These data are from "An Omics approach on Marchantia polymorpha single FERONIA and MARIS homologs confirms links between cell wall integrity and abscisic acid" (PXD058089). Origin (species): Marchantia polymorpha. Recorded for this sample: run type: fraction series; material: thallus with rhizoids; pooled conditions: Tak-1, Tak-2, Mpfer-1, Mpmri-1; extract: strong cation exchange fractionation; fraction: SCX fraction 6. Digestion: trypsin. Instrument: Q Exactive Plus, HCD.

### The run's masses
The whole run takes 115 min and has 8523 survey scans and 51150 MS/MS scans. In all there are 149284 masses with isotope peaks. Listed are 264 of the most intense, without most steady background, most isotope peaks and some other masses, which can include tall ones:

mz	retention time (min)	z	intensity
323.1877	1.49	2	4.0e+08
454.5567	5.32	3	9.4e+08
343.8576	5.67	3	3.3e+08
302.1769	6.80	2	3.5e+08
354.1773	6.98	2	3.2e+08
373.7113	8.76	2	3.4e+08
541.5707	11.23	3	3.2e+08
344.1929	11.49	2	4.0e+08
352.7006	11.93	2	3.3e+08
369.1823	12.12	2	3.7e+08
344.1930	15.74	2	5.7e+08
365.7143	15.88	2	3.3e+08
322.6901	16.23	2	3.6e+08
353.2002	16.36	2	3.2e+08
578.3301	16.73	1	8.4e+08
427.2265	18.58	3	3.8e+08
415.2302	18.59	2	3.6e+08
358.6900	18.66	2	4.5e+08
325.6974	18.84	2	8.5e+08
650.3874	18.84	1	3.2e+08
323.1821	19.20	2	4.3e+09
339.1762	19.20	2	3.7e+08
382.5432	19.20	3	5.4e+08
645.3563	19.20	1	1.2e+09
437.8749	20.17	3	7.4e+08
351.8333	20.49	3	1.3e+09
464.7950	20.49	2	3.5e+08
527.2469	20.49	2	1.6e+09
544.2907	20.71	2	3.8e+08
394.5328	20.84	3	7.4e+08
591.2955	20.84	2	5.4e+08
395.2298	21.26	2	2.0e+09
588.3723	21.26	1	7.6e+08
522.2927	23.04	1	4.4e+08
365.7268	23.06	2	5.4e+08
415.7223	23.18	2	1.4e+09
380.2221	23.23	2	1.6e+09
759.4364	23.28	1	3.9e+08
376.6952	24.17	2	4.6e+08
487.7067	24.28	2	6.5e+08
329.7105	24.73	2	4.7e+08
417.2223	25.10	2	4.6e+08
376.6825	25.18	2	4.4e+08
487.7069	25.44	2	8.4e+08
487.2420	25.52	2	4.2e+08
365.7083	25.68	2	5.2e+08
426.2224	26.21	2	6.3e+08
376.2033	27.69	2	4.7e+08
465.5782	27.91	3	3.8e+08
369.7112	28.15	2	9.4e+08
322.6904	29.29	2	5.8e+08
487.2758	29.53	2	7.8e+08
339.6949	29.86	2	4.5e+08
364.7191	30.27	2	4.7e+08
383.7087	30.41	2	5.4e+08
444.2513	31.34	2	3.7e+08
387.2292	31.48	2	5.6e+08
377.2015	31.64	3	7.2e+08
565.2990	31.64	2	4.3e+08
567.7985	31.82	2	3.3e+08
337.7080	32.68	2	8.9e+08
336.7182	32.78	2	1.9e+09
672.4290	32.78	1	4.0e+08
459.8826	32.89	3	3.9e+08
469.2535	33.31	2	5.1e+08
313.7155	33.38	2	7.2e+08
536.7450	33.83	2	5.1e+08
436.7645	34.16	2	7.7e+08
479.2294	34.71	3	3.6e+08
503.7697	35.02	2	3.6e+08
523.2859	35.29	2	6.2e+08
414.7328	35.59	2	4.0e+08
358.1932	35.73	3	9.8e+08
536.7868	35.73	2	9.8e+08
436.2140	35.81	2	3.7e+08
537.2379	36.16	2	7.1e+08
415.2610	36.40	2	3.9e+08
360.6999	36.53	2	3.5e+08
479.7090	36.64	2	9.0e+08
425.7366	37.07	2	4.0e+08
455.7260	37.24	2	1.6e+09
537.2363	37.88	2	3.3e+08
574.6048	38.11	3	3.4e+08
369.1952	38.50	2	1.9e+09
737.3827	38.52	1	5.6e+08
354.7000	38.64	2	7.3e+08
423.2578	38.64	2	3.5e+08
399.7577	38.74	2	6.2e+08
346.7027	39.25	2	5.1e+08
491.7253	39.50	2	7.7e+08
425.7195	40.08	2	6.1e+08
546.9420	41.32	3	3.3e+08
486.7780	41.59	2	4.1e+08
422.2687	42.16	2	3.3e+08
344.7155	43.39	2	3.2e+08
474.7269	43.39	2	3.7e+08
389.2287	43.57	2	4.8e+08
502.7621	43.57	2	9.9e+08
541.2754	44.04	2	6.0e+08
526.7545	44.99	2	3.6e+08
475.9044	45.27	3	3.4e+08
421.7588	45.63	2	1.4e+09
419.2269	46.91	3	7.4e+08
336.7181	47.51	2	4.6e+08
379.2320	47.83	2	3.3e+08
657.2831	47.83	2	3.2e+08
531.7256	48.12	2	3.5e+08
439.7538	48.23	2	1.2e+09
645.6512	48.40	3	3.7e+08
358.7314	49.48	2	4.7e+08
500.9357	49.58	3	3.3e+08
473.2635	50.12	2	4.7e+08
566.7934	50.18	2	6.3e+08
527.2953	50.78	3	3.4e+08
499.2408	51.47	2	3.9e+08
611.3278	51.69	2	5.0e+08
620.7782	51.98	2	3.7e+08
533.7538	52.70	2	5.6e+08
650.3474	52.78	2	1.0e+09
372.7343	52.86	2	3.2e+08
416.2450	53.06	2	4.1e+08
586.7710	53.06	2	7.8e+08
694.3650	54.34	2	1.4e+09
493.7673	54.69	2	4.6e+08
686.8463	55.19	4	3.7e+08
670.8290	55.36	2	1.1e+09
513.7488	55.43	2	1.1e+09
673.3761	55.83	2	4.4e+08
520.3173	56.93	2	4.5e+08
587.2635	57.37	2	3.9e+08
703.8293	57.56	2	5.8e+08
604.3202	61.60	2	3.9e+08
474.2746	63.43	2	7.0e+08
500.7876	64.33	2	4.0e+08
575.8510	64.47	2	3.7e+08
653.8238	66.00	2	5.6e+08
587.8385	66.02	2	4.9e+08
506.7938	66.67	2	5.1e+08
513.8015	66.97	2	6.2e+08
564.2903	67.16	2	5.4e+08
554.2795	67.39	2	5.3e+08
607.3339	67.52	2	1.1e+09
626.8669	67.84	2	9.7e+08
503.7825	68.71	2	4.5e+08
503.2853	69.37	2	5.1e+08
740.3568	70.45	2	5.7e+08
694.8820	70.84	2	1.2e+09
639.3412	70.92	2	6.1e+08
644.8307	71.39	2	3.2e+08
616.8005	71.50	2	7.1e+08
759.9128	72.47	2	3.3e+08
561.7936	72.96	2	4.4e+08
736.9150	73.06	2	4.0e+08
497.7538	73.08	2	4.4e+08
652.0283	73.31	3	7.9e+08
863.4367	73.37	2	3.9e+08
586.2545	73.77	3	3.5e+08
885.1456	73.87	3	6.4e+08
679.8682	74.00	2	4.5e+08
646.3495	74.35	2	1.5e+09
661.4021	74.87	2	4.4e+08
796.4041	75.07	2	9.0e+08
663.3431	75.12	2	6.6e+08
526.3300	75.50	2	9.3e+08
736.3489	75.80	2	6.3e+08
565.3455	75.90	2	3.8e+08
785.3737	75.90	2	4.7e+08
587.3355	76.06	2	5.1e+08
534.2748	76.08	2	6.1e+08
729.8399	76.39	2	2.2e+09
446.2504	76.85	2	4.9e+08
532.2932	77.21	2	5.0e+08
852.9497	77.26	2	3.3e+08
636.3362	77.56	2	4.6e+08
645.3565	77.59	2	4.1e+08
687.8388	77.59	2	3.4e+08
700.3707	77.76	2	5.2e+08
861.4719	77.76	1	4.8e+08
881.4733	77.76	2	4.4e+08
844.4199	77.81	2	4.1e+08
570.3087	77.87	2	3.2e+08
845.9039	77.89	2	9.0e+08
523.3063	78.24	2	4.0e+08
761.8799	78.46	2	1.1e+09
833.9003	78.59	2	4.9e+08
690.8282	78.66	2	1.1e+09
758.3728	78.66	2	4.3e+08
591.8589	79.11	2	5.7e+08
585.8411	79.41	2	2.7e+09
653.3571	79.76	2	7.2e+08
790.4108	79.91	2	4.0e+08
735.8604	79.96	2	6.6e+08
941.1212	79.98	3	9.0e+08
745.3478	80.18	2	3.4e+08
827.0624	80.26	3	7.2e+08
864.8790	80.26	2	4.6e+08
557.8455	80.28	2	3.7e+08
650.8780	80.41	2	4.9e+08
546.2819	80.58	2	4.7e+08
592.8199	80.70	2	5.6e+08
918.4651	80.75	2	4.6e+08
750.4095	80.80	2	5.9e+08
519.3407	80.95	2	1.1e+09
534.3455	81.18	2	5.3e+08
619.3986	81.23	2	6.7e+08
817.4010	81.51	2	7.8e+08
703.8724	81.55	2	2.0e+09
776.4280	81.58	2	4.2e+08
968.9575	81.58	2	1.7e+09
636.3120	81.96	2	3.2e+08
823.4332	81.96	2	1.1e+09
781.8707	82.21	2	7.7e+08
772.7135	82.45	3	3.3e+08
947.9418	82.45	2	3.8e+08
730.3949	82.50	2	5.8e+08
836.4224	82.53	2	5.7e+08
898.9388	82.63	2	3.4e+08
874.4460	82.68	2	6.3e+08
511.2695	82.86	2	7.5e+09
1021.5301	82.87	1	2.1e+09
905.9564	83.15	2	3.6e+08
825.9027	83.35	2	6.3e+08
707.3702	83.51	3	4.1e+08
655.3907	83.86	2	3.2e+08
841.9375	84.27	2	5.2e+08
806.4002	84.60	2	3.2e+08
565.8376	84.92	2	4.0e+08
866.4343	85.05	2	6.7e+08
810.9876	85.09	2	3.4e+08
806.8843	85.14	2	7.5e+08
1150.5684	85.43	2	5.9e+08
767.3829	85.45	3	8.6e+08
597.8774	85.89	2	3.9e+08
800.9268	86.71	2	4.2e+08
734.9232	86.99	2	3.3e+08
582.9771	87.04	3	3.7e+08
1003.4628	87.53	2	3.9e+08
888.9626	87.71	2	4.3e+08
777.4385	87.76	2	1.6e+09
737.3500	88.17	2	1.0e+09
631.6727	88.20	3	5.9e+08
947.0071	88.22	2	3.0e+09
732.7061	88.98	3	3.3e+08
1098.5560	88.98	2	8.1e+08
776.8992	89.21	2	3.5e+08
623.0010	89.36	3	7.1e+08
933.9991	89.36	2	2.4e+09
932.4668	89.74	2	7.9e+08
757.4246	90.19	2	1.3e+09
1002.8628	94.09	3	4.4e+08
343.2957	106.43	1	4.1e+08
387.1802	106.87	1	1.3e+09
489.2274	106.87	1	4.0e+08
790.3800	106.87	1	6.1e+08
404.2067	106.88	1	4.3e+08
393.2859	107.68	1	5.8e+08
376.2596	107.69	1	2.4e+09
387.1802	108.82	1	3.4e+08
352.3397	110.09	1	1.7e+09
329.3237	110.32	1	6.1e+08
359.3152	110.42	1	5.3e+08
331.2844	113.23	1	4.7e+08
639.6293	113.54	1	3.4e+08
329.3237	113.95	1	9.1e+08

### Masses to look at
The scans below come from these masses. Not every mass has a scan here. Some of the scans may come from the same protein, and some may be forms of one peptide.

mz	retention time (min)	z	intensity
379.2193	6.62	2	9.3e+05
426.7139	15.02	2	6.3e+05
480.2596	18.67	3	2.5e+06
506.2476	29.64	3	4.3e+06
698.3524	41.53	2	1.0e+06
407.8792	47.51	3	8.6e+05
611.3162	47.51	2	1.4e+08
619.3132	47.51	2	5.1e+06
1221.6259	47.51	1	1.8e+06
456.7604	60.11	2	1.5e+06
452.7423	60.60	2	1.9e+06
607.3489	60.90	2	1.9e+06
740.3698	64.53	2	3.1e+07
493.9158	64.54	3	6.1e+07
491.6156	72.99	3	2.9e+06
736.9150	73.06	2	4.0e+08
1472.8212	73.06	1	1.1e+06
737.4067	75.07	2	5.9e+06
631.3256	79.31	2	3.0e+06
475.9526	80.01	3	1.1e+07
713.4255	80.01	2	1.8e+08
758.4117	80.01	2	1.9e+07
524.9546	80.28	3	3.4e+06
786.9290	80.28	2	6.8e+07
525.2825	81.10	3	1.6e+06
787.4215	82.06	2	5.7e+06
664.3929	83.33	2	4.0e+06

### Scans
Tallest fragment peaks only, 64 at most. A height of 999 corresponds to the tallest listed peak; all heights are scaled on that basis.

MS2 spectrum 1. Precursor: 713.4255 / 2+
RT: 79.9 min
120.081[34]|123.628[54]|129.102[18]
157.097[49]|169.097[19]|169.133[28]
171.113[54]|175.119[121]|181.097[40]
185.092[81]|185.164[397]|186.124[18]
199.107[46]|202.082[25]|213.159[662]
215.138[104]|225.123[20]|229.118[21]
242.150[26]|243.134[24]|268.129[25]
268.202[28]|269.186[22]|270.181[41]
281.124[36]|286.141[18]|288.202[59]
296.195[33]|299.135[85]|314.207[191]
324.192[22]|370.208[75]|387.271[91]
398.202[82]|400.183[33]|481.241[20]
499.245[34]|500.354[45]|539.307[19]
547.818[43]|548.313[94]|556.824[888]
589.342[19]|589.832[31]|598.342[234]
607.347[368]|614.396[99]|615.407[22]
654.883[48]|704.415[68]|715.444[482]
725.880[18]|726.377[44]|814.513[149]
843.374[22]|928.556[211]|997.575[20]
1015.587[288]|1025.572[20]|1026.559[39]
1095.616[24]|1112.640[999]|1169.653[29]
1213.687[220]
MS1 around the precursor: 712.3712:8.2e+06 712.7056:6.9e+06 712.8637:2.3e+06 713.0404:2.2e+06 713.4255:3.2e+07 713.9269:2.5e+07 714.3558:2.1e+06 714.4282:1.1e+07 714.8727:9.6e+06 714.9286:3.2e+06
Assignment: VLTPSNVTNIVIR (prob. 99%)
Protein: FAS1 domain-containing protein (AXG93_4587s1020, A0A176WN94)
Peaks accounted for: 157.097 PS-CO internal | 171.113 TP-CO internal | 175.119 y1+ | 181.097 TP-H2O internal | 185.092 PS internal | 185.164 a2+ | 199.107 TP internal | 202.082 SN internal | 213.159 b2+ | 215.138 LT internal | 268.129 TPS-H2O internal | 281.124 PSN-H2O internal | 286.141 TPS internal | 288.202 y2+ | 296.195 b3-H2O+ | 299.135 PSN internal | 314.207 b3+ | 387.271 y3+ | 398.202 PSNV internal | 400.183 TPSN internal | 500.354 y4+ | 547.818 y10-H2O++ | 548.313 y10-NH3++ | 556.824 y10++ | 598.342 y11-H2O++ | 607.347 y11++ | 614.396 y5+ | 654.883 y12-H2O++ | 704.415 parent-H2O++ | 715.444 y6+ | 814.513 y7+ | 928.556 y8+ | 997.575 y9-H2O+ | 1015.587 y9+ | 1095.616 y10-NH3+ | 1112.640 y10+ | 1213.687 y11+

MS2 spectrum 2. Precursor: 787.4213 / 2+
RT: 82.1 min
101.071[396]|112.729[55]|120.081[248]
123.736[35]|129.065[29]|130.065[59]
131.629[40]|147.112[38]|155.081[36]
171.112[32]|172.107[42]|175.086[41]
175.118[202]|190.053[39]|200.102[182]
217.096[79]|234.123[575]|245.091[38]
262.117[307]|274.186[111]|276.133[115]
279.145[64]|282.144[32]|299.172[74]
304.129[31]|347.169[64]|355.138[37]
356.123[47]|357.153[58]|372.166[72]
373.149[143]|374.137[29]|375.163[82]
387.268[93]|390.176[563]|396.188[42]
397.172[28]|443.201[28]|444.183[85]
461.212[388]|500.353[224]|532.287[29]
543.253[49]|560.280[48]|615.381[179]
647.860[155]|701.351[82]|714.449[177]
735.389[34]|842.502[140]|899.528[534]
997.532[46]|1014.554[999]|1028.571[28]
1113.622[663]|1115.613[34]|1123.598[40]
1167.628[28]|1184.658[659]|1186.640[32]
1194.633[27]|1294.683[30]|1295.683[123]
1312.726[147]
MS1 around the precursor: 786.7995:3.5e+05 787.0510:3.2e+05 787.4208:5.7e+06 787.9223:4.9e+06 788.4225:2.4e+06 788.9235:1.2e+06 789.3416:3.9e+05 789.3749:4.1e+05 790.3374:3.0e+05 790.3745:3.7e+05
Assignment: NFQAVN[+0.9840]GQVDLLVR (prob. 99%)
Protein: FAS1 domain-containing protein (AXG93_4587s1020, A0A176WN94)
Peaks accounted for: 101.071 imm(Q) | 120.081 imm(F) | 171.112 AV internal | 172.107 QA-CO internal | 175.118 y1+ | 200.102 QA internal | 234.123 a2+ | 245.091 b2-NH3+ | 262.117 b2+ | 274.186 y2+ | 276.133 FQ internal | 299.172 QAV internal | 347.169 FQA internal | 372.166 b3-H2O+ | 373.149 b3-NH3+ | 387.268 y3+ | 390.176 b3+ | 443.201 b4-H2O+ | 444.183 b4-NH3+ | 461.212 b4+ | 500.353 y4+ | 532.287 a5+ | 543.253 b5-NH3+ | 560.280 b5+ | 615.381 y5+ | 647.860 y12-H2O++ | 714.449 y6+ | 842.502 y7+ | 899.528 y8+ | 997.532 y9-NH3+ | 1014.554 y9+ | 1113.622 y10+ | 1167.628 y11-NH3+ | 1184.658 y11+ | 1295.683 y12-NH3+ | 1312.726 y12+

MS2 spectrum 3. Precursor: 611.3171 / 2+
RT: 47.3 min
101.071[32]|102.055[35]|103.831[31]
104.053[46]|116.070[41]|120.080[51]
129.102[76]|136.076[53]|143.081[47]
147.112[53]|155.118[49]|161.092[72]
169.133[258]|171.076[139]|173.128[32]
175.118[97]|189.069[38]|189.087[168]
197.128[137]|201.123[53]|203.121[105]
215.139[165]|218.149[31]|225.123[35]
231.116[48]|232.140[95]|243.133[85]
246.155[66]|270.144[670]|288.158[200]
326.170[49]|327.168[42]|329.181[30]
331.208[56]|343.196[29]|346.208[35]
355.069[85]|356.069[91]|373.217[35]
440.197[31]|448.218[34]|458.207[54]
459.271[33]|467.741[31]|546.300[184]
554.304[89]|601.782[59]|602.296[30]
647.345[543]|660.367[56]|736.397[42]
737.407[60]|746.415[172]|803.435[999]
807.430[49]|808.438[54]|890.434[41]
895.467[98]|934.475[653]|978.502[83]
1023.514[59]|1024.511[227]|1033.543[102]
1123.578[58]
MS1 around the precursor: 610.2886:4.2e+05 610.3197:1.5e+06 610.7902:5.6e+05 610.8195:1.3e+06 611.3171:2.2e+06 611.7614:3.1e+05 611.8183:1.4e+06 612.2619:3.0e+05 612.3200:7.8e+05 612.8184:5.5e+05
Assignment: STVMGVTSQVGR (prob. 99%)
Protein: FAS1 domain-containing protein (AXG93_4587s1020, A0A176WN94)
Peaks accounted for: 101.071 imm(Q) | 104.053 imm(M) | 161.092 a2+ | 171.076 b2-H2O+ | 173.128 TV-CO internal | 175.118 y1+ | 189.069 MG internal | 189.087 b2+ | 201.123 TV internal | 203.121 VM-CO internal | 231.116 VM internal | 232.140 y2+ | 270.144 b3-H2O+ | 288.158 b3+ | 331.208 y3+ | 458.207 b5-H2O+ | 459.271 y4+ | 467.741 y9++ | 546.300 y5+ | 647.345 y6+ | 746.415 y7+ | 803.435 y8+ | 934.475 y9+ | 1033.543 y10+

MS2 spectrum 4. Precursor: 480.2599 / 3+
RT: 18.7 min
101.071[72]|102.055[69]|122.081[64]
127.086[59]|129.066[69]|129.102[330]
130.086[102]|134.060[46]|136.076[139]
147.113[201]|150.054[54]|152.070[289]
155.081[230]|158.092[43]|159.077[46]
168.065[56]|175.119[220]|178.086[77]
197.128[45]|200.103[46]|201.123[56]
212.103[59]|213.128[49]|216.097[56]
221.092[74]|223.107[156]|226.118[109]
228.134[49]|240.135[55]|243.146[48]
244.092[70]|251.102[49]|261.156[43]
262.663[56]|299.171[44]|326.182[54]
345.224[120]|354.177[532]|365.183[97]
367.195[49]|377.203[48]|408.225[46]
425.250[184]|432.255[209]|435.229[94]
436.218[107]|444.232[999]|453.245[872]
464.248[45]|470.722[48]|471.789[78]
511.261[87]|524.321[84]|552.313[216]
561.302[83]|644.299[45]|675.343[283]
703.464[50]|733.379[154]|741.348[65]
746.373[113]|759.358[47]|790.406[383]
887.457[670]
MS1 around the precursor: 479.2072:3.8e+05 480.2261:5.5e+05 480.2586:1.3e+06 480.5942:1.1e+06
Assignment: PGAQVVPGGGGGKTEK (prob. 99%)
Protein: T-complex protein 1 subunit delta (Mp_6g14150, A0AAF6BRW2)
Peaks accounted for: 101.071 imm(Q) | 102.055 imm(E) | 127.086 a2+ | 129.066 GA internal | 129.102 y1-H2O+ | 130.086 y1-NH3+ | 147.113 y1+ | 155.081 b2+ | 197.128 VP internal | 200.103 AQ internal | 212.103 PGG internal | 226.118 b3+ | 228.134 QV internal | 243.146 GGK internal | 299.171 AQV internal | 326.182 a4+ | 354.177 b4+ | 367.195 y8++ | 377.203 y3+ | 425.250 a5+ | 436.218 b5-NH3+ | 444.232 y10++ | 453.245 b5+ | 524.321 a6+ | 552.313 b6+ | 733.379 y8+ | 790.406 y9+ | 887.457 y10+

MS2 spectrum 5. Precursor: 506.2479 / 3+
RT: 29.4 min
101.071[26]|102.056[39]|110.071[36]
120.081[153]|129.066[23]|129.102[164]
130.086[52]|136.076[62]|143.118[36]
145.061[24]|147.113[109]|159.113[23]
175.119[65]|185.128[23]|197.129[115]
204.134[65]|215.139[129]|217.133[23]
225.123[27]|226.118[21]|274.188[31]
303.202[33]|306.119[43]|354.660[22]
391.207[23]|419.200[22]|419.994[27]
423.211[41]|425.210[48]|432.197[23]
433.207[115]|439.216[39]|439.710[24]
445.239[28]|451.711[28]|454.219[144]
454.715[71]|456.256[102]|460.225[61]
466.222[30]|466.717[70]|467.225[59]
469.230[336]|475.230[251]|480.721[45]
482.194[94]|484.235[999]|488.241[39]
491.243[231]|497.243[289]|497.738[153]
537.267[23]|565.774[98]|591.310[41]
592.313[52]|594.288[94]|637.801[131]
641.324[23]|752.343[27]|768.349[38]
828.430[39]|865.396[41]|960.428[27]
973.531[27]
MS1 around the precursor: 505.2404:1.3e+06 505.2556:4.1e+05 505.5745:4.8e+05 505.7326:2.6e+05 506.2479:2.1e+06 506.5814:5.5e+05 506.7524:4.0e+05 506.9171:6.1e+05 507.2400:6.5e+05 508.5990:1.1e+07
Assignment: ELSGGIDDREPSNK (prob. 99%)
Protein: WASH1 WAHD domain-containing protein (AXG93_1474s1280, A0A176WCH1)
Peaks accounted for: 102.056 a1+ | 129.102 y1-H2O+ | 130.086 y1-NH3+ | 147.113 y1+ | 215.139 a2+ | 225.123 b2-H2O+ | 423.211 y7++ | 445.239 y4+ | 480.721 y8++ | 537.267 y9++ | 565.774 y10++ | 594.288 y11++ | 637.801 y12++ | 960.428 y8+

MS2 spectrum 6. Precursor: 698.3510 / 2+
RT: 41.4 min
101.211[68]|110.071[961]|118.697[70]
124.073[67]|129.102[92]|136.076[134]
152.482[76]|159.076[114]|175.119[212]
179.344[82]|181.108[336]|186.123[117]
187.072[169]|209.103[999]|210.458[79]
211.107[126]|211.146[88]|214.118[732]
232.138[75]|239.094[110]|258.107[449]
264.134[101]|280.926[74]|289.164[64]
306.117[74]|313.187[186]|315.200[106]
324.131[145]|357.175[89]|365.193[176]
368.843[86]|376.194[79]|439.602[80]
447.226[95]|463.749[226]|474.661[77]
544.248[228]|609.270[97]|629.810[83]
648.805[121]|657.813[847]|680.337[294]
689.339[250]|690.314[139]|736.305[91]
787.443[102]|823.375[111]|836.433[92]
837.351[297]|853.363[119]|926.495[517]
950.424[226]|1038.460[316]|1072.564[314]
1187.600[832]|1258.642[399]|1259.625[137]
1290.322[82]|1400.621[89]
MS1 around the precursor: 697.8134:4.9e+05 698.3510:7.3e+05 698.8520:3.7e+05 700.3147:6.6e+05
Assignment: HAN[+0.9840]GEVNTGINIR (prob. 70%)
Protein: T-complex protein 1 subunit delta (Mp_6g14150, A0AAF6BRW2), if the peptide is right
Peaks accounted for: 110.071 imm(H) | 175.119 y1+ | 181.108 a2+ | 209.103 b2+ | 306.117 b3-H2O+ | 324.131 b3+ | 609.270 b6+ | 689.339 parent-H2O++ | 787.443 y7+ | 1072.564 y10+ | 1187.600 y11+ | 1258.642 y12+

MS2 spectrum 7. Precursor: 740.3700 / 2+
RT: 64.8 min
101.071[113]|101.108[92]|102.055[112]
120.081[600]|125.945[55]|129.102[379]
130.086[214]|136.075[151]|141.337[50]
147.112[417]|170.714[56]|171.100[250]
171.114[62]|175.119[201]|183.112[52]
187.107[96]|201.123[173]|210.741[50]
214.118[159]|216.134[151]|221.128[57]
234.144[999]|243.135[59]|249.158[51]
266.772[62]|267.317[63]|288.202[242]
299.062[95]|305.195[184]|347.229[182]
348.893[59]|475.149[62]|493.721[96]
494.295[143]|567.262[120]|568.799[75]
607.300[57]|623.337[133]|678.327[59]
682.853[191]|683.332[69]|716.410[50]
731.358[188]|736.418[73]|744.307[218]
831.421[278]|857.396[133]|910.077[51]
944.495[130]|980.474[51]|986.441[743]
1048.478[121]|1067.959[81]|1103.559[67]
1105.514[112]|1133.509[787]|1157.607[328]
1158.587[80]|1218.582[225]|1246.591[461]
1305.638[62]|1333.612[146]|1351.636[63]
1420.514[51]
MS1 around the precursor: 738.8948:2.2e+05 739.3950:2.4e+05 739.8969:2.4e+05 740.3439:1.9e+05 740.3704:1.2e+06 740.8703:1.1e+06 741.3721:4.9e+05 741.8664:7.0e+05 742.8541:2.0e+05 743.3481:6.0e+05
Assignment: DVEREDIEFISK (prob. 99%)
Protein: T-complex protein 1 subunit delta (Mp_6g14150, A0AAF6BRW2)
Peaks accounted for: 101.108 imm(K) | 102.055 imm(E) | 120.081 imm(F) | 129.102 y1-H2O+ | 130.086 y1-NH3+ | 147.112 y1+ | 183.112 IS-H2O internal | 187.107 a2+ | 201.123 IS internal | 216.134 y2-H2O+ | 234.144 y2+ | 243.135 IE internal | 347.229 y3+ | 493.721 b8++ | 494.295 y4+ | 567.262 b9++ | 568.799 y9++ | 623.337 y5+ | 682.853 y11++ | 731.358 parent-H2O++ | 736.418 y6+ | 744.307 b6+ | 857.396 b7+ | 980.474 y8+ | 986.441 b8+ | 1105.514 a9+ | 1133.509 b9+ | 1246.591 b10+ | 1333.612 b11+

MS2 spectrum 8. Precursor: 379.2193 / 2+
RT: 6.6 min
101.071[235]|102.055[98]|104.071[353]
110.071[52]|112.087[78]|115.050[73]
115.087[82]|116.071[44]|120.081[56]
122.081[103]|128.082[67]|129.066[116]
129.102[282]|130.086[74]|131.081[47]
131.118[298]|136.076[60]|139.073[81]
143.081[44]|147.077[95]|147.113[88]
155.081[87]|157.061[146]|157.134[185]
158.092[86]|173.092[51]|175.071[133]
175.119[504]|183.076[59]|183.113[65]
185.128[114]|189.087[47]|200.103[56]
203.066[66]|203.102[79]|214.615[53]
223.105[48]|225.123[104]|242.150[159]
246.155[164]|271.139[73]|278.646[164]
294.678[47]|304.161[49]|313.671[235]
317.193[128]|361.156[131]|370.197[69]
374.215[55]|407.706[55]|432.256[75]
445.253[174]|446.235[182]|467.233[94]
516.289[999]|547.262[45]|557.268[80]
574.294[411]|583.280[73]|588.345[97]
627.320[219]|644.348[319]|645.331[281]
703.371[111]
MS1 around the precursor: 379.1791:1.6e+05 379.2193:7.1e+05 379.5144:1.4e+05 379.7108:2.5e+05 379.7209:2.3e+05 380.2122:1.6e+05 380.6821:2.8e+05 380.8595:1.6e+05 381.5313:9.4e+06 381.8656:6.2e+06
Assignment: IQAAQAR (prob. 99%)
Protein: WASH1 WAHD domain-containing protein (AXG93_1474s1280, A0A176WCH1)
Peaks accounted for: 101.071 imm(Q) | 112.087 imm(R-NH3) | 158.092 y1-NH3+ | 175.119 y1+ | 214.615 y4-NH3++ | 225.123 b2-NH3+ | 242.150 b2+ | 246.155 y2+ | 271.139 QAA internal | 374.215 y3+ | 445.253 y4+ | 516.289 y5+ | 627.320 y6-NH3+ | 644.348 y6+

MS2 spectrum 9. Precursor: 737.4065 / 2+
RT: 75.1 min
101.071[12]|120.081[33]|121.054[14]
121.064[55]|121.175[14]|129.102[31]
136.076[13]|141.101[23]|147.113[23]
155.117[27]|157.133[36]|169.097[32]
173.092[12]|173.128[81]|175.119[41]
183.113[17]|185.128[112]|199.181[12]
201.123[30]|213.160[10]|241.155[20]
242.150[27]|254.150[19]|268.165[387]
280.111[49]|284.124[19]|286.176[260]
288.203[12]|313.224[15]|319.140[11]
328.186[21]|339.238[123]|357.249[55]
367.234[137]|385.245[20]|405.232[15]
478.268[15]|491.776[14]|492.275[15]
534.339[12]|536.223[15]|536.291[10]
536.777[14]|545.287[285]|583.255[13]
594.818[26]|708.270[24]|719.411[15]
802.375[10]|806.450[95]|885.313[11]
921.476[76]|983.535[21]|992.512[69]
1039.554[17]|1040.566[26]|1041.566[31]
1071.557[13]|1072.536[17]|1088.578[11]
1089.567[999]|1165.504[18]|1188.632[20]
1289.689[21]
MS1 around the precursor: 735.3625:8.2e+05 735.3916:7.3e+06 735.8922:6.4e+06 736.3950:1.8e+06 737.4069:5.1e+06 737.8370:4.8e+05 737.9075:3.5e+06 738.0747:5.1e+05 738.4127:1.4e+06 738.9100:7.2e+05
Assignment: LATVPAN[+0.9840]SGQFVIR (prob. 99%)
Protein: FAS1 domain-containing protein (AXG93_4587s1020, A0A176WN94)
Peaks accounted for: 101.071 imm(Q) | 120.081 imm(F) | 141.101 PA-CO internal | 157.133 a2+ | 169.097 PA internal | 173.092 AT internal | 173.128 TV-CO internal | 175.119 y1+ | 183.113 TV-H2O internal | 185.128 b2+ | 201.123 TV internal | 213.160 VI internal | 268.165 b3-H2O+ | 284.124 PAN[+0.9840] internal | 286.176 b3+ | 288.203 y2+ | 357.249 a4+ | 367.234 b4-H2O+ | 385.245 b4+ | 534.339 y4+ | 536.777 y10-NH3++ | 545.287 y10++ | 594.818 y11++ | 719.411 y6+ | 806.450 y7+ | 921.476 y8+ | 992.512 y9+ | 1071.557 y10-H2O+ | 1072.536 y10-NH3+ | 1089.567 y10+ | 1188.632 y11+ | 1289.689 y12+

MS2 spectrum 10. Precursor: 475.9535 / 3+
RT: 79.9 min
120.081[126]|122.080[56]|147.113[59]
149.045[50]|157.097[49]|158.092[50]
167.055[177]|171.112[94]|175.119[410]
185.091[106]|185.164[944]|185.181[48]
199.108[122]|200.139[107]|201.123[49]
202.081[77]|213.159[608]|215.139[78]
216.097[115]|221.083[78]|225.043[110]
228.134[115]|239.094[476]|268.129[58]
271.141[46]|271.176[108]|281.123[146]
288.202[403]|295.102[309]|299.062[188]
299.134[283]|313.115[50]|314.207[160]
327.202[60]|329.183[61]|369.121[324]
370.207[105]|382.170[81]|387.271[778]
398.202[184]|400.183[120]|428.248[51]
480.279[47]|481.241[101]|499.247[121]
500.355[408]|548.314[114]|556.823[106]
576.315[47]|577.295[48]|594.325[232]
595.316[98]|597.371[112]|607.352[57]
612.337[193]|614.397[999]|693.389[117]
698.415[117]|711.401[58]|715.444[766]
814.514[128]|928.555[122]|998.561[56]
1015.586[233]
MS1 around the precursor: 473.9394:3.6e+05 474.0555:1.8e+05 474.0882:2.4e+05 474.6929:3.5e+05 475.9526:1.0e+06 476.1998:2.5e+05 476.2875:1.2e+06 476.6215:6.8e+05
Same neutral mass as scan 1, at another charge and at about the same time. Recurring here: that scan's y4+, y5+, y6+, y7+, y8+, y9+, y10++ and y11++.
Assignment: VLTPSNVTNIVIR (prob. 99%)
Protein: FAS1 domain-containing protein (AXG93_4587s1020, A0A176WN94)
Peaks accounted for: 157.097 PS-CO internal | 158.092 y1-NH3+ | 171.112 TP-CO internal | 175.119 y1+ | 185.091 PS internal | 185.164 a2+ | 199.108 TP internal | 200.139 NI-CO internal | 201.123 VT internal | 202.081 SN internal | 213.159 b2+ | 215.139 LT internal | 216.097 TN internal | 228.134 NI internal | 271.176 y2-NH3+ | 281.123 PSN-H2O internal | 288.202 y2+ | 299.134 PSN internal | 314.207 b3+ | 327.202 NIV internal | 329.183 TNI internal | 387.271 y3+ | 398.202 PSNV internal | 400.183 TPSN internal | 428.248 VTNI internal | 480.279 b5-H2O+ | 499.247 PSNVT internal | 500.355 y4+ | 548.314 y10-NH3++ | 556.823 y10++ | 594.325 b6-H2O+ | 597.371 y5-NH3+ | 607.352 y11++ | 612.337 b6+ | 614.397 y5+ | 693.389 b7-H2O+ | 698.415 y6-NH3+ | 711.401 b7+ | 715.444 y6+ | 814.514 y7+ | 928.555 y8+ | 998.561 y9-NH3+ | 1015.586 y9+

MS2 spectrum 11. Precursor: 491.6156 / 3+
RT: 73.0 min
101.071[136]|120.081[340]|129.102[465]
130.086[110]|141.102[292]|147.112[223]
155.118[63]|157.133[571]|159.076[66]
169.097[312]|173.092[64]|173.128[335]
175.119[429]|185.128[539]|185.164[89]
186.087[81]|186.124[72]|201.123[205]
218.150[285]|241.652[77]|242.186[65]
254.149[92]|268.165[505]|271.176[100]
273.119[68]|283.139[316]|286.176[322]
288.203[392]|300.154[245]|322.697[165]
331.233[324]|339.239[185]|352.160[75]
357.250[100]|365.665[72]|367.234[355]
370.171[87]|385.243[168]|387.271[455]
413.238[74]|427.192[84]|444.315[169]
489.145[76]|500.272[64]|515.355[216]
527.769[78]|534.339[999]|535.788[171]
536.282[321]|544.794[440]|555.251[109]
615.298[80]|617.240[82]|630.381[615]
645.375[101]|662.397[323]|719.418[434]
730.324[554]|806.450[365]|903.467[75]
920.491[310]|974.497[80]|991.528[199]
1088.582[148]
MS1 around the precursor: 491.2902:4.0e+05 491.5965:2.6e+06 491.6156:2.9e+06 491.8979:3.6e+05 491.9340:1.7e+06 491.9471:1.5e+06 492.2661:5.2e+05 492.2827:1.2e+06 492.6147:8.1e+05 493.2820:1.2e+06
Relative to scan 9, this peptide measures about 0.97 Da lighter. The peaks in common include scan 9's b2+, b3+, b4+, y1+, y2+, y4+, y6+ and y7+. Moved by the same mass, divided by the ion's charge: scan 9's y8+ to 920.491, y9+ to 991.528, y10+ to 1088.582, y10++ to 544.794.
Assignment: LATVPANSGQFVIR (prob. 90%)
Protein: FAS1 domain-containing protein (AXG93_4587s1020, A0A176WN94)
Peaks accounted for: 101.071 imm(Q) | 120.081 imm(F) | 141.102 PA-CO internal | 157.133 a2+ | 169.097 PA internal | 173.092 AT internal | 173.128 TV-CO internal | 175.119 y1+ | 185.128 b2+ | 186.087 AN internal | 201.123 TV internal | 268.165 b3-H2O+ | 271.176 y2-NH3+ | 273.119 ANS internal | 283.139 PAN internal | 286.176 b3+ | 288.203 y2+ | 357.250 a4+ | 367.234 b4-H2O+ | 370.171 PANS internal | 385.243 b4+ | 387.271 y3+ | 427.192 PANSG internal | 534.339 y4+ | 535.788 y10-H2O++ | 536.282 y10-NH3++ | 544.794 y10++ | 555.251 PANSGQ internal | 645.375 y5-NH3+ | 662.397 y5+ | 719.418 y6+ | 806.450 y7+ | 903.467 y8-NH3+ | 920.491 y8+ | 974.497 y9-NH3+ | 991.528 y9+ | 1088.582 y10+
Probable second peptide in the scan: LKEEDDIDAILAK/3 at m/z 491.60, with 147.112 y1+ | 218.150 y2+ | 242.186 b2+ | 331.233 y3+ | 444.315 y4+ | 500.272 b4+ | 515.355 y5+ | 615.298 b5+ | 630.381 y6+ | 730.324 b6+

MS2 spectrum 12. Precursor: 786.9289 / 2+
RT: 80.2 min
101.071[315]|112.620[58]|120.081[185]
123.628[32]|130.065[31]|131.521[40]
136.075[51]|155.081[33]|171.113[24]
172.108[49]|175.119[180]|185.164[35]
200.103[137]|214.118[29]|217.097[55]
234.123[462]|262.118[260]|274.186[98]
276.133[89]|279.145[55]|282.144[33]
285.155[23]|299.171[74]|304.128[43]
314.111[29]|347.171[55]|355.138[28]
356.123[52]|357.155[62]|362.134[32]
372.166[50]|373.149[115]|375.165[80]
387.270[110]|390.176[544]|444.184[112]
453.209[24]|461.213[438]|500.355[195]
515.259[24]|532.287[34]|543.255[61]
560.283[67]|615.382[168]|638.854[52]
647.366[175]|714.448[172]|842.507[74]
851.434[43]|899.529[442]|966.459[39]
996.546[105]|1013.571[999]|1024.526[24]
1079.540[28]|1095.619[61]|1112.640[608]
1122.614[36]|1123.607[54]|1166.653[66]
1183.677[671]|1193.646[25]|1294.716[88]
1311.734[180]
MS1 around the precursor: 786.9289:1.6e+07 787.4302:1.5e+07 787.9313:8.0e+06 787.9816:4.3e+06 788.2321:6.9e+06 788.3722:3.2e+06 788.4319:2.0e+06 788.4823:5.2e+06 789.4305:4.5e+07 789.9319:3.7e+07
Compared with scan 2, this peptide measures about 0.98 Da lighter. The peaks in common include scan 2's y1+, y2+, y3+, y4+, y5+, y6+, y7+ and y8+. Moved by the same mass: that scan's y9+ to 1013.571, y10+ to 1112.640, y11+ to 1183.677, y12+ to 1311.734.
Assignment: NFQAVNGQVDLLVR (prob. 99%)
Protein: FAS1 domain-containing protein (AXG93_4587s1020, A0A176WN94)
Peaks accounted for: 101.071 imm(Q) | 120.081 imm(F) | 171.113 AV internal | 172.108 QA-CO internal | 175.119 y1+ | 200.103 QA internal | 214.118 VN internal | 234.123 a2+ | 262.118 b2+ | 274.186 y2+ | 276.133 FQ internal | 285.155 AVN internal | 299.171 QAV internal | 347.171 FQA internal | 372.166 b3-H2O+ | 373.149 b3-NH3+ | 387.270 y3+ | 390.176 b3+ | 444.184 b4-NH3+ | 461.213 b4+ | 500.355 y4+ | 532.287 a5+ | 543.255 b5-NH3+ | 560.283 b5+ | 615.382 y5+ | 647.366 y12-H2O++ | 714.448 y6+ | 842.507 y7+ | 899.529 y8+ | 996.546 y9-NH3+ | 1013.571 y9+ | 1095.619 y10-NH3+ | 1112.640 y10+ | 1166.653 y11-NH3+ | 1183.677 y11+ | 1294.716 y12-NH3+ | 1311.734 y12+

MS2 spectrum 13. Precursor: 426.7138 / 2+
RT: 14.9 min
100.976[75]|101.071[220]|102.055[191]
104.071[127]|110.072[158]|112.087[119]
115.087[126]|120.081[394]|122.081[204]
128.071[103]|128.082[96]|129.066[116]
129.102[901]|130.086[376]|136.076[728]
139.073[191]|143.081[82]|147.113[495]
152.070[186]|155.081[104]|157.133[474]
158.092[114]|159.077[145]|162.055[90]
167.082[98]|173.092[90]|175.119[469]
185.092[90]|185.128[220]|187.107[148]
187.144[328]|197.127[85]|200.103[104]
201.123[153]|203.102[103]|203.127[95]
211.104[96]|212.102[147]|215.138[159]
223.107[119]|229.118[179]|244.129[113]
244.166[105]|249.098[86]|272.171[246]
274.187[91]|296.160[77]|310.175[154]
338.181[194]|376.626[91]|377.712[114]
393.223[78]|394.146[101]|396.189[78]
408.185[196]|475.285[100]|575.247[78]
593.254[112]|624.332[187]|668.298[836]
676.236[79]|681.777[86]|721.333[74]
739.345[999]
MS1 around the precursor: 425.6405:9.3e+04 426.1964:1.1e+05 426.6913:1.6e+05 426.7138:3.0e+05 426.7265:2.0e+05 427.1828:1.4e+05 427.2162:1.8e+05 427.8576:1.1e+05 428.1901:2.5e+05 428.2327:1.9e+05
Assignment: IASNEYR (prob. 50%)
Protein: 1,3-beta-glucan synthase (MARPO_0031s0080, A0A2R6X7M5), if the peptide is right
Peaks accounted for: 102.055 imm(E) | 112.087 imm(R-NH3) | 136.076 imm(Y) | 157.133 a2+ | 158.092 y1-NH3+ | 175.119 y1+ | 185.128 b2+ | 244.166 a3+ | 338.181 y2+ | 668.298 y5+ | 721.333 y6-H2O+ | 739.345 y6+

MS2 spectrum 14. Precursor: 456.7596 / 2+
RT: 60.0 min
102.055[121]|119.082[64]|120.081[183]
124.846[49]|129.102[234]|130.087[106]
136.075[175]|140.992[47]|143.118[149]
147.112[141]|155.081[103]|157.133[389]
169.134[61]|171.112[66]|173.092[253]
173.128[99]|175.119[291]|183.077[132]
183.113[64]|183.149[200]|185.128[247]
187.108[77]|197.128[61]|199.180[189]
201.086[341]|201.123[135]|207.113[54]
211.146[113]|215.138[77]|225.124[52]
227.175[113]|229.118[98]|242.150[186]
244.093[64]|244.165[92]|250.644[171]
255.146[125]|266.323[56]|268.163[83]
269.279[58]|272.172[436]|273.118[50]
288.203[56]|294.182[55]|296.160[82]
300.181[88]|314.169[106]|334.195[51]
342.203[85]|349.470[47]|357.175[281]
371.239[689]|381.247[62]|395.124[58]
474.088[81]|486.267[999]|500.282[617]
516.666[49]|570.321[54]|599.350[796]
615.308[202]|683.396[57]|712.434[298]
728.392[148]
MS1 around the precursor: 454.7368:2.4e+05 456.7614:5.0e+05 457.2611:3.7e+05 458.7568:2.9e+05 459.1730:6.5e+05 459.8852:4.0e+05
Assignment: EALLDVPR (prob. 99%)
Protein: 1,3-beta-glucan synthase (MARPO_0031s0080, A0A2R6X7M5)
Peaks accounted for: 102.055 a1+ | 157.133 AL-CO internal | 169.134 VP-CO internal | 173.092 a2+ | 175.119 y1+ | 183.077 b2-H2O+ | 185.128 AL internal | 197.128 VP internal | 199.180 LL-CO internal | 201.086 b2+ | 201.123 LD-CO internal | 227.175 LL internal | 229.118 LD internal | 255.146 y2-NH3+ | 272.172 y2+ | 296.160 b3-H2O+ | 300.181 y5++ | 314.169 b3+ | 342.203 LLD internal | 371.239 y3+ | 486.267 y4+ | 599.350 y5+ | 712.434 y6+

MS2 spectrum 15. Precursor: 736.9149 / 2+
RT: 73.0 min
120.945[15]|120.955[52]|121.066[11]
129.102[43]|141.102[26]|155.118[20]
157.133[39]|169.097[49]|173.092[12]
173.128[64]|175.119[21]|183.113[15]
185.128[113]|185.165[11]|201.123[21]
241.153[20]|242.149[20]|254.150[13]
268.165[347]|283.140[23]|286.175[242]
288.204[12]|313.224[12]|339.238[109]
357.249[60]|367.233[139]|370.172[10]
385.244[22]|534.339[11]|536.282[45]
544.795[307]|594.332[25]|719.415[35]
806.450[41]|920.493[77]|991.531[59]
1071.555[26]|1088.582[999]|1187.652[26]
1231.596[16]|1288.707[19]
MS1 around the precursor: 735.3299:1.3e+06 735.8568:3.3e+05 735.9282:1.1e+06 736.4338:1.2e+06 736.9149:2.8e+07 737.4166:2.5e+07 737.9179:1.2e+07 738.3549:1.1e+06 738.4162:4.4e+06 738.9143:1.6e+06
Same neutral mass as scan 11, at another charge and at about the same time. The peaks in common include scan 11's y2+, y4+, y6+, y7+, y8+, y9+, y10+ and y10++.
Assignment: LATVPANSGQFVIR (prob. 99%)
Protein: FAS1 domain-containing protein (AXG93_4587s1020, A0A176WN94)
Peaks accounted for: 141.102 PA-CO internal | 157.133 a2+ | 169.097 PA internal | 173.092 AT internal | 173.128 TV-CO internal | 175.119 y1+ | 183.113 TV-H2O internal | 185.128 b2+ | 201.123 TV internal | 268.165 b3-H2O+ | 283.140 PAN internal | 286.175 b3+ | 288.204 y2+ | 357.249 a4+ | 367.233 b4-H2O+ | 370.172 PANS internal | 385.244 b4+ | 534.339 y4+ | 536.282 y10-NH3++ | 544.795 y10++ | 594.332 y11++ | 719.415 y6+ | 806.450 y7+ | 920.493 y8+ | 991.531 y9+ | 1071.555 y10-NH3+ | 1088.582 y10+ | 1187.652 y11+ | 1288.707 y12+

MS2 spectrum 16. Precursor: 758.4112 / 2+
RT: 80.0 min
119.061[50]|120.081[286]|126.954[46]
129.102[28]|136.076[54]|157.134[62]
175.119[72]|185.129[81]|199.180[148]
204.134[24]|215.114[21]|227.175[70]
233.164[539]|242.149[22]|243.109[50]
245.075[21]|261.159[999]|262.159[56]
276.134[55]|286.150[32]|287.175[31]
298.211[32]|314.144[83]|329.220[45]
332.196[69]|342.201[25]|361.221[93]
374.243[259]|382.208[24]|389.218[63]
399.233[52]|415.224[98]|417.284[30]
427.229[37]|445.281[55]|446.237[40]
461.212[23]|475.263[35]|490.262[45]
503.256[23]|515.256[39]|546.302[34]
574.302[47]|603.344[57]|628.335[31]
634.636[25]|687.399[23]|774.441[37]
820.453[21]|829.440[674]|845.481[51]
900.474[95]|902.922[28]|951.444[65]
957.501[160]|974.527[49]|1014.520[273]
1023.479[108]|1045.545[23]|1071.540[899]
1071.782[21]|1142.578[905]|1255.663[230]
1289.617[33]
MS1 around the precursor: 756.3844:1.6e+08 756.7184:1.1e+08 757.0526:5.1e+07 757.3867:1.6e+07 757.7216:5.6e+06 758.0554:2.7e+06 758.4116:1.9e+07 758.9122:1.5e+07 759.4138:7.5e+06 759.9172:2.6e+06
Assignment: FLIAGGGAPEIEVSR (prob. 99%)
Protein: T-complex protein 1 subunit delta (Mp_6g14150, A0AAF6BRW2)
Peaks accounted for: 120.081 imm(F) | 157.134 IA-CO internal | 175.119 y1+ | 185.129 IA internal | 199.180 LI-CO internal | 227.175 LI internal | 233.164 a2+ | 242.149 IAG internal | 243.109 AGGG internal | 261.159 b2+ | 298.211 LIA internal | 342.201 IEV internal | 361.221 y3+ | 374.243 b3+ | 415.224 y7++ | 417.284 a4+ | 445.281 b4+ | 490.262 y4+ | 603.344 y5+ | 628.335 y13++ | 829.440 y7+ | 900.474 y8+ | 957.501 y9+ | 1014.520 y10+ | 1071.540 y11+ | 1142.578 y12+ | 1255.663 y13+

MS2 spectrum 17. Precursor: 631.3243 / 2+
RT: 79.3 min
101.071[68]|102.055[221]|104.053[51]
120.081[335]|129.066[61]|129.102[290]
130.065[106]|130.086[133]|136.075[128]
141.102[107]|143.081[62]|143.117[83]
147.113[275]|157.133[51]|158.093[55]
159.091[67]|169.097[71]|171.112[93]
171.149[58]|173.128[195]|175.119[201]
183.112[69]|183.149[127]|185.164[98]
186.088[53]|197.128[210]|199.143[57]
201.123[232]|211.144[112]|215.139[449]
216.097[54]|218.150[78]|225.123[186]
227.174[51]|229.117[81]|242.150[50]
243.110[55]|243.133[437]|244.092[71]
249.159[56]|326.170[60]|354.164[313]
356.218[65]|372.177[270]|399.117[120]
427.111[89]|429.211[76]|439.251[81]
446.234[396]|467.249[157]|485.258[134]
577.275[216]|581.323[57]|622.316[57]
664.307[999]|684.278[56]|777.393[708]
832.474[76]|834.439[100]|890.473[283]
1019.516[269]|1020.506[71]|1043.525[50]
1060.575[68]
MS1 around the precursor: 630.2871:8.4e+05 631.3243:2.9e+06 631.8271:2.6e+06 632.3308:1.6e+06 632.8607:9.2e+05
Assignment: ELELLSMPSSR (prob. 99%)
Protein: 1,3-beta-glucan synthase (MARPO_0031s0080, A0A2R6X7M5)
Peaks accounted for: 102.055 a1+ | 104.053 imm(M) | 158.093 y1-NH3+ | 173.128 LS-CO internal | 175.119 y1+ | 183.112 LS-H2O internal | 201.123 LS internal | 215.139 a2+ | 225.123 b2-H2O+ | 227.174 LL internal | 243.133 b2+ | 354.164 b3-H2O+ | 356.218 LEL internal | 372.177 b3+ | 429.211 y4-NH3+ | 446.234 y4+ | 467.249 b4-H2O+ | 485.258 b4+ | 577.275 y5+ | 622.316 parent-H2O++ | 664.307 y6+ | 777.393 y7+ | 890.473 y8+ | 1019.516 y9+

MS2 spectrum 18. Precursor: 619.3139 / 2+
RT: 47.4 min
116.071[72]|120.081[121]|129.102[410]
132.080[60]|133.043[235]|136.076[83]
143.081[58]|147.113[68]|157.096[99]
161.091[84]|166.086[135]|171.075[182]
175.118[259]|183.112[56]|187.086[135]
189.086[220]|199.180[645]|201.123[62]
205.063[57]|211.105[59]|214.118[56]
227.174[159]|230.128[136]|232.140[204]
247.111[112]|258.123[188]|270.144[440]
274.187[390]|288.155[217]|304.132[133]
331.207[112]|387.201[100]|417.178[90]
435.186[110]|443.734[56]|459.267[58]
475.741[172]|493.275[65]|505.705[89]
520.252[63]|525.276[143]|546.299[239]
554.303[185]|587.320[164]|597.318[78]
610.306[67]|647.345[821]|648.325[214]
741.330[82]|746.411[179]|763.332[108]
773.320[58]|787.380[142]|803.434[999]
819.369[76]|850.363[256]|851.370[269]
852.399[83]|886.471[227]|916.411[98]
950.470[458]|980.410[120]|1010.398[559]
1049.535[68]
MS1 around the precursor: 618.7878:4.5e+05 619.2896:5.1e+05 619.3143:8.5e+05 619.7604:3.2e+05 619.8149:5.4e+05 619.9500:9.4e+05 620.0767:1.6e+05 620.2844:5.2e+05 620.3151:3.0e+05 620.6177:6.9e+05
Relative to scan 3, this peptide measures about 15.99 Da heavier. The peaks in common include scan 3's y1+, y2+, y3+, y4+, y5+, y6+, y7+ and y8+. Shifted by that mass, divided by the ion's charge: that scan's y9+ to 950.470, y9++ to 475.741, y10+ to 1049.535.
Assignment: STVM[+15.9949]GVTSQVGR (prob. 99%)
Protein: FAS1 domain-containing protein (AXG93_4587s1020, A0A176WN94)
Peaks accounted for: 129.102 GV-CO internal | 157.096 GV internal | 161.091 a2+ | 171.075 b2-H2O+ | 175.118 y1+ | 183.112 TV-H2O internal | 189.086 b2+ | 201.123 TV internal | 205.063 M[+15.9949]G internal | 232.140 y2+ | 247.111 VM[+15.9949] internal | 270.144 b3-H2O+ | 288.155 b3+ | 304.132 VM[+15.9949]G internal | 331.207 y3+ | 417.178 b4-H2O+ | 435.186 b4+ | 459.267 y4+ | 475.741 y9++ | 493.275 y10-CH4SO++ | 525.276 y10++ | 546.299 y5+ | 610.306 parent-H2O++ | 647.345 y6+ | 746.411 y7+ | 803.434 y8+ | 886.471 y9-CH4SO+ | 950.470 y9+ | 1049.535 y10+

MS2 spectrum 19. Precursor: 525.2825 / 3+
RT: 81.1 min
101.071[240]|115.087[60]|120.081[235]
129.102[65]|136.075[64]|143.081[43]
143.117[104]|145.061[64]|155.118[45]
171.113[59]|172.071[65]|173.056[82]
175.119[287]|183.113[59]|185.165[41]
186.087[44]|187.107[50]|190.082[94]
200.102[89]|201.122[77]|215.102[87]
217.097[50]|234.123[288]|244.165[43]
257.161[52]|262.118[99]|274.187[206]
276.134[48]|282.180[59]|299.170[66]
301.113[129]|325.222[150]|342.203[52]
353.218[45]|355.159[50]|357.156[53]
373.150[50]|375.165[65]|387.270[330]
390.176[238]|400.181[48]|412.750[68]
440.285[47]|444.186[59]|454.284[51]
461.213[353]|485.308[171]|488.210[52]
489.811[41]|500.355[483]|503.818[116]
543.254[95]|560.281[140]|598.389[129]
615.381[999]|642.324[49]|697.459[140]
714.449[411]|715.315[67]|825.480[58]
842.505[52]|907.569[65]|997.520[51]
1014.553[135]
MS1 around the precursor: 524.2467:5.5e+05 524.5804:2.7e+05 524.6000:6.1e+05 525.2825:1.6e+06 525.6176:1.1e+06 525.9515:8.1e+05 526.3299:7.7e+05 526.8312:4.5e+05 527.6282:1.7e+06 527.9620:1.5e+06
The same neutral mass as scan 2, at another charge. The peaks in common include that scan's y1+, y2+, y3+, y4+, y5+, y6+, y7+ and y9+.
Assignment: NFQAVN[+0.9840]GQVDLLVR (prob. 90%)
Protein: FAS1 domain-containing protein (AXG93_4587s1020, A0A176WN94)
Peaks accounted for: 101.071 imm(Q) | 120.081 imm(F) | 143.117 AV-CO internal | 145.061 N[+0.9840]G-CO internal | 171.113 AV internal | 173.056 N[+0.9840]G internal | 175.119 y1+ | 186.087 GQ internal | 187.107 VN[+0.9840]-CO internal | 200.102 QA internal | 215.102 VN[+0.9840] internal | 234.123 a2+ | 257.161 y2-NH3+ | 262.118 b2+ | 274.187 y2+ | 276.134 FQ internal | 299.170 QAV internal | 301.113 N[+0.9840]GQ internal | 342.203 DLL internal | 373.150 b3-NH3+ | 387.270 y3+ | 390.176 b3+ | 400.181 VN[+0.9840]GQ internal | 412.750 y7-H2O++ | 444.186 b4-NH3+ | 461.213 b4+ | 500.355 y4+ | 543.254 b5-NH3+ | 560.281 b5+ | 615.381 y5+ | 714.449 y6+ | 825.480 y7-NH3+ | 842.505 y7+ | 997.520 y9-NH3+ | 1014.553 y9+

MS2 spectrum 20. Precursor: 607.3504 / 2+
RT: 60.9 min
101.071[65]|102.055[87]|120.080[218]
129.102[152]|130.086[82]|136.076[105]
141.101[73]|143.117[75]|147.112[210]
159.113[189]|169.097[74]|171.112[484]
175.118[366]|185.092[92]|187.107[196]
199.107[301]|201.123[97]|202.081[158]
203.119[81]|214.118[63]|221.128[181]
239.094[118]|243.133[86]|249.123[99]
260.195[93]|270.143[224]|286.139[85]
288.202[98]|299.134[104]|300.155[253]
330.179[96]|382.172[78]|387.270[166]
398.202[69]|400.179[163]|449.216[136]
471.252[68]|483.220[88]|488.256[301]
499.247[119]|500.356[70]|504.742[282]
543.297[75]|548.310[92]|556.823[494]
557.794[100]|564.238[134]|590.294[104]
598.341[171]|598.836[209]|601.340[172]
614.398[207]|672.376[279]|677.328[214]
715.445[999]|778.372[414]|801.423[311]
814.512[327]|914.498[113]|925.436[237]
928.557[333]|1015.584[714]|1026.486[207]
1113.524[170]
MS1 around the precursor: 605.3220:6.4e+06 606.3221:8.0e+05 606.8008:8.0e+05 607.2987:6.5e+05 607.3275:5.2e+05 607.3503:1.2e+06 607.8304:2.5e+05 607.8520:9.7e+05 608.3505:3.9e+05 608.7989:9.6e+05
Against scan 1, the neutral mass is about 212.15 Da lighter. The peaks in common include that scan's y3+, y4+, y5+, y6+, y7+, y8+, y9+ and y10++.
Assignment: TPSNVTNIVIR (prob. 99%)
Protein: FAS1 domain-containing protein (AXG93_4587s1020, A0A176WN94)
Peaks accounted for: 171.112 a2+ | 175.118 y1+ | 185.092 PS internal | 199.107 b2+ | 201.123 VT internal | 202.081 SN internal | 214.118 NV internal | 286.139 b3+ | 288.202 y2+ | 299.134 PSN internal | 382.172 b4-H2O+ | 387.270 y3+ | 398.202 PSNV internal | 400.179 b4+ | 471.252 a5+ | 499.247 b5+ | 500.356 y4+ | 548.310 y10-NH3++ | 556.823 y10++ | 598.341 parent-H2O++ | 598.836 parent-NH3++ | 614.398 y5+ | 715.445 y6+ | 814.512 y7+ | 928.557 y8+ | 1015.584 y9+

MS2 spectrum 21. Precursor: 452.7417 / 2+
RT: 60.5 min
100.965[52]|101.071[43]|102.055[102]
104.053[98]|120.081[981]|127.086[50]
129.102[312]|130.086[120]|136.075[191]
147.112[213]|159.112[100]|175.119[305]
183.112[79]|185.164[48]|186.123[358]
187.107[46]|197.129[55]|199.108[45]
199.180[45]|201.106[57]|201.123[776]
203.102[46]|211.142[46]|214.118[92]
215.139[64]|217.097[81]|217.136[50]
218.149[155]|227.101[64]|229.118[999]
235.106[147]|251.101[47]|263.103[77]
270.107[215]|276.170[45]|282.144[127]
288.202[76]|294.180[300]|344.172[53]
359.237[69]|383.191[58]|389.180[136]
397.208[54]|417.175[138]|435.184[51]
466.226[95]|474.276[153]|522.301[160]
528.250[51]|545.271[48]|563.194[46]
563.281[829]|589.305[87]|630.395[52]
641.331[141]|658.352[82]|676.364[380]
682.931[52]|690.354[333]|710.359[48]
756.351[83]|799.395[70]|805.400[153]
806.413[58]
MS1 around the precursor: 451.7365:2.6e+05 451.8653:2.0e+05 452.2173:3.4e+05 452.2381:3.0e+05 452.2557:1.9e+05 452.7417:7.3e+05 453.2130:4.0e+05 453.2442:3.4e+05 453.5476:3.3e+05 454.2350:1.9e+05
Assignment: VELPGDFK (prob. 99%)
Protein: 1,3-beta-glucan synthase (MARPO_0031s0080, A0A2R6X7M5)
Peaks accounted for: 102.055 imm(E) | 120.081 imm(F) | 129.102 y1-H2O+ | 130.086 y1-NH3+ | 147.112 y1+ | 201.123 a2+ | 211.142 LP internal | 229.118 b2+ | 235.106 DF-CO internal | 263.103 DF internal | 270.107 PGD internal | 276.170 y2-H2O+ | 282.144 y5++ | 294.180 y2+ | 383.191 LPGD internal | 397.208 ELPG internal | 417.175 PGDF internal | 466.226 y4+ | 545.271 y5-H2O+ | 563.281 y5+ | 658.352 y6-H2O+ | 676.364 y6+ | 805.400 y7+

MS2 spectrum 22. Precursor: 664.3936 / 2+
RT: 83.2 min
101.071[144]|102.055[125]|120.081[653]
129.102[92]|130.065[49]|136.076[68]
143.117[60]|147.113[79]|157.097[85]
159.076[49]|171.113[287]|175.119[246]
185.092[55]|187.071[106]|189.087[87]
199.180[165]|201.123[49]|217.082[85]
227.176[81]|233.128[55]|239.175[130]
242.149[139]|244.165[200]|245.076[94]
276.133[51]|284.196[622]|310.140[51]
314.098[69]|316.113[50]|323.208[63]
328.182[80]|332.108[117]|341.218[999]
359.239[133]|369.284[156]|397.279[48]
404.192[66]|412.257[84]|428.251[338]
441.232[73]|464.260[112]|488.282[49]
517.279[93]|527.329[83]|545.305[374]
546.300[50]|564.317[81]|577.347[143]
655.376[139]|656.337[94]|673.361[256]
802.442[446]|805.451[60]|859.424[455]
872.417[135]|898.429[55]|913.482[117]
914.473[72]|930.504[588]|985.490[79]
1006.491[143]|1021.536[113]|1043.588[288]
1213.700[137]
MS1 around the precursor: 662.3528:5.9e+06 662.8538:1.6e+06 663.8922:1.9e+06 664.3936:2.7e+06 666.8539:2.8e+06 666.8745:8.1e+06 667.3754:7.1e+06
Assignment: IGLIQFQVSPPK as its M+1 isotope (prob. 99%)
Protein: T-complex protein 1 subunit delta (Mp_6g14150, A0AAF6BRW2)
Peaks accounted for: 101.071 imm(Q) | 120.081 imm(F) | 129.102 y1-H2O+ | 143.117 a2+ | 147.113 y1+ | 157.097 SP-CO internal | 171.113 b2+ | 185.092 SP internal | 199.180 LI-CO internal | 227.176 LI internal | 242.149 IQ internal | 244.165 y2+ | 276.133 QF internal | 284.196 b3+ | 323.208 y3-H2O+ | 341.218 y3+ | 369.284 a4+ | 397.279 b4+ | 404.192 QFQ internal | 412.257 GLIQ internal | 428.251 y4+ | 517.279 IQFQ internal | 655.376 y6+ | 802.442 y7+ | 913.482 y8-NH3+ | 930.504 y8+ | 1043.588 y9+ | 1213.700 y11+

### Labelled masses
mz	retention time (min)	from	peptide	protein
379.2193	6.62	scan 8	IQAAQAR	WASH1 WAHD domain-containing protein (A0A176WCH1)
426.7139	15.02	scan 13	IASNEYR (only a guess)	1,3-beta-glucan synthase (A0A2R6X7M5), if the peptide is right
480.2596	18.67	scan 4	PGAQVVPGGGGGKTEK	T-complex protein 1 subunit delta (A0AAF6BRW2)
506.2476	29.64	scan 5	ELSGGIDDREPSNK	WASH1 WAHD domain-containing protein (A0A176WCH1)
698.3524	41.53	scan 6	HAN[+0.9840]GEVNTGINIR (uncertain)	T-complex protein 1 subunit delta (A0AAF6BRW2), if the peptide is right
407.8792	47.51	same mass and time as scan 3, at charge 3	STVMGVTSQVGR	FAS1 domain-containing protein (A0A176WN94)
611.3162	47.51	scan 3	STVMGVTSQVGR	FAS1 domain-containing protein (A0A176WN94)
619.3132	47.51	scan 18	STVM[+15.9949]GVTSQVGR	FAS1 domain-containing protein (A0A176WN94)
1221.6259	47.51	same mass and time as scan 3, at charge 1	STVMGVTSQVGR	FAS1 domain-containing protein (A0A176WN94)
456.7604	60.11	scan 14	EALLDVPR	1,3-beta-glucan synthase (A0A2R6X7M5)
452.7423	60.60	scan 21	VELPGDFK	1,3-beta-glucan synthase (A0A2R6X7M5)
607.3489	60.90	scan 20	TPSNVTNIVIR	FAS1 domain-containing protein (A0A176WN94)
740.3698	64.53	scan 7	DVEREDIEFISK	T-complex protein 1 subunit delta (A0AAF6BRW2)
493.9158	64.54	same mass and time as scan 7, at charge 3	DVEREDIEFISK	T-complex protein 1 subunit delta (A0AAF6BRW2)
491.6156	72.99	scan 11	LATVPANSGQFVIR	FAS1 domain-containing protein (A0A176WN94)
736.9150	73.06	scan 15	LATVPANSGQFVIR	FAS1 domain-containing protein (A0A176WN94)
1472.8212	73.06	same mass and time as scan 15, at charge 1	LATVPANSGQFVIR	FAS1 domain-containing protein (A0A176WN94)
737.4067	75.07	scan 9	LATVPAN[+0.9840]SGQFVIR	FAS1 domain-containing protein (A0A176WN94)
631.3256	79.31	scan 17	ELELLSMPSSR	1,3-beta-glucan synthase (A0A2R6X7M5)
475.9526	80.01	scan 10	VLTPSNVTNIVIR	FAS1 domain-containing protein (A0A176WN94)
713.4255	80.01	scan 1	VLTPSNVTNIVIR	FAS1 domain-containing protein (A0A176WN94)
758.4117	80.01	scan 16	FLIAGGGAPEIEVSR	T-complex protein 1 subunit delta (A0AAF6BRW2)
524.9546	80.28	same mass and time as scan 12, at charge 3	NFQAVNGQVDLLVR	FAS1 domain-containing protein (A0A176WN94)
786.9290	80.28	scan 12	NFQAVNGQVDLLVR	FAS1 domain-containing protein (A0A176WN94)
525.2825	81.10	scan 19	NFQAVN[+0.9840]GQVDLLVR	FAS1 domain-containing protein (A0A176WN94)
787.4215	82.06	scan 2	NFQAVN[+0.9840]GQVDLLVR	FAS1 domain-containing protein (A0A176WN94)
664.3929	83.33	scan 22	IGLIQFQVSPPK as its M+1 isotope	T-complex protein 1 subunit delta (A0AAF6BRW2)

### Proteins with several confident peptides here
- Scans 1, 2, 3, 9, 10, 11, 12, 15, 18, 19 and 20: 5 peptides of FAS1 domain-containing protein (AXG93_4587s1020, A0A176WN94). These scans cover residues 60-112 of its 153 residues.
- Scans 4, 7, 16 and 22: 4 peptides of T-complex protein 1 subunit delta (Mp_6g14150, A0AAF6BRW2). These scans cover residues 2-17, 242-253, 323-334 and 415-429 of its 534 residues. Scan 6 may belong here too.
- Scans 5 and 8: 2 peptides of WASH1 WAHD domain-containing protein (AXG93_1474s1280, A0A176WCH1). These scans cover residues 92-98 and 510-523 of its 612 residues.
- Scans 14, 17 and 21: 3 peptides of 1,3-beta-glucan synthase (MARPO_0031s0080, A0A2R6X7M5). These scans cover residues 702-712, 901-908 and 1184-1191 of its 1821 residues. Scan 13 may belong here too.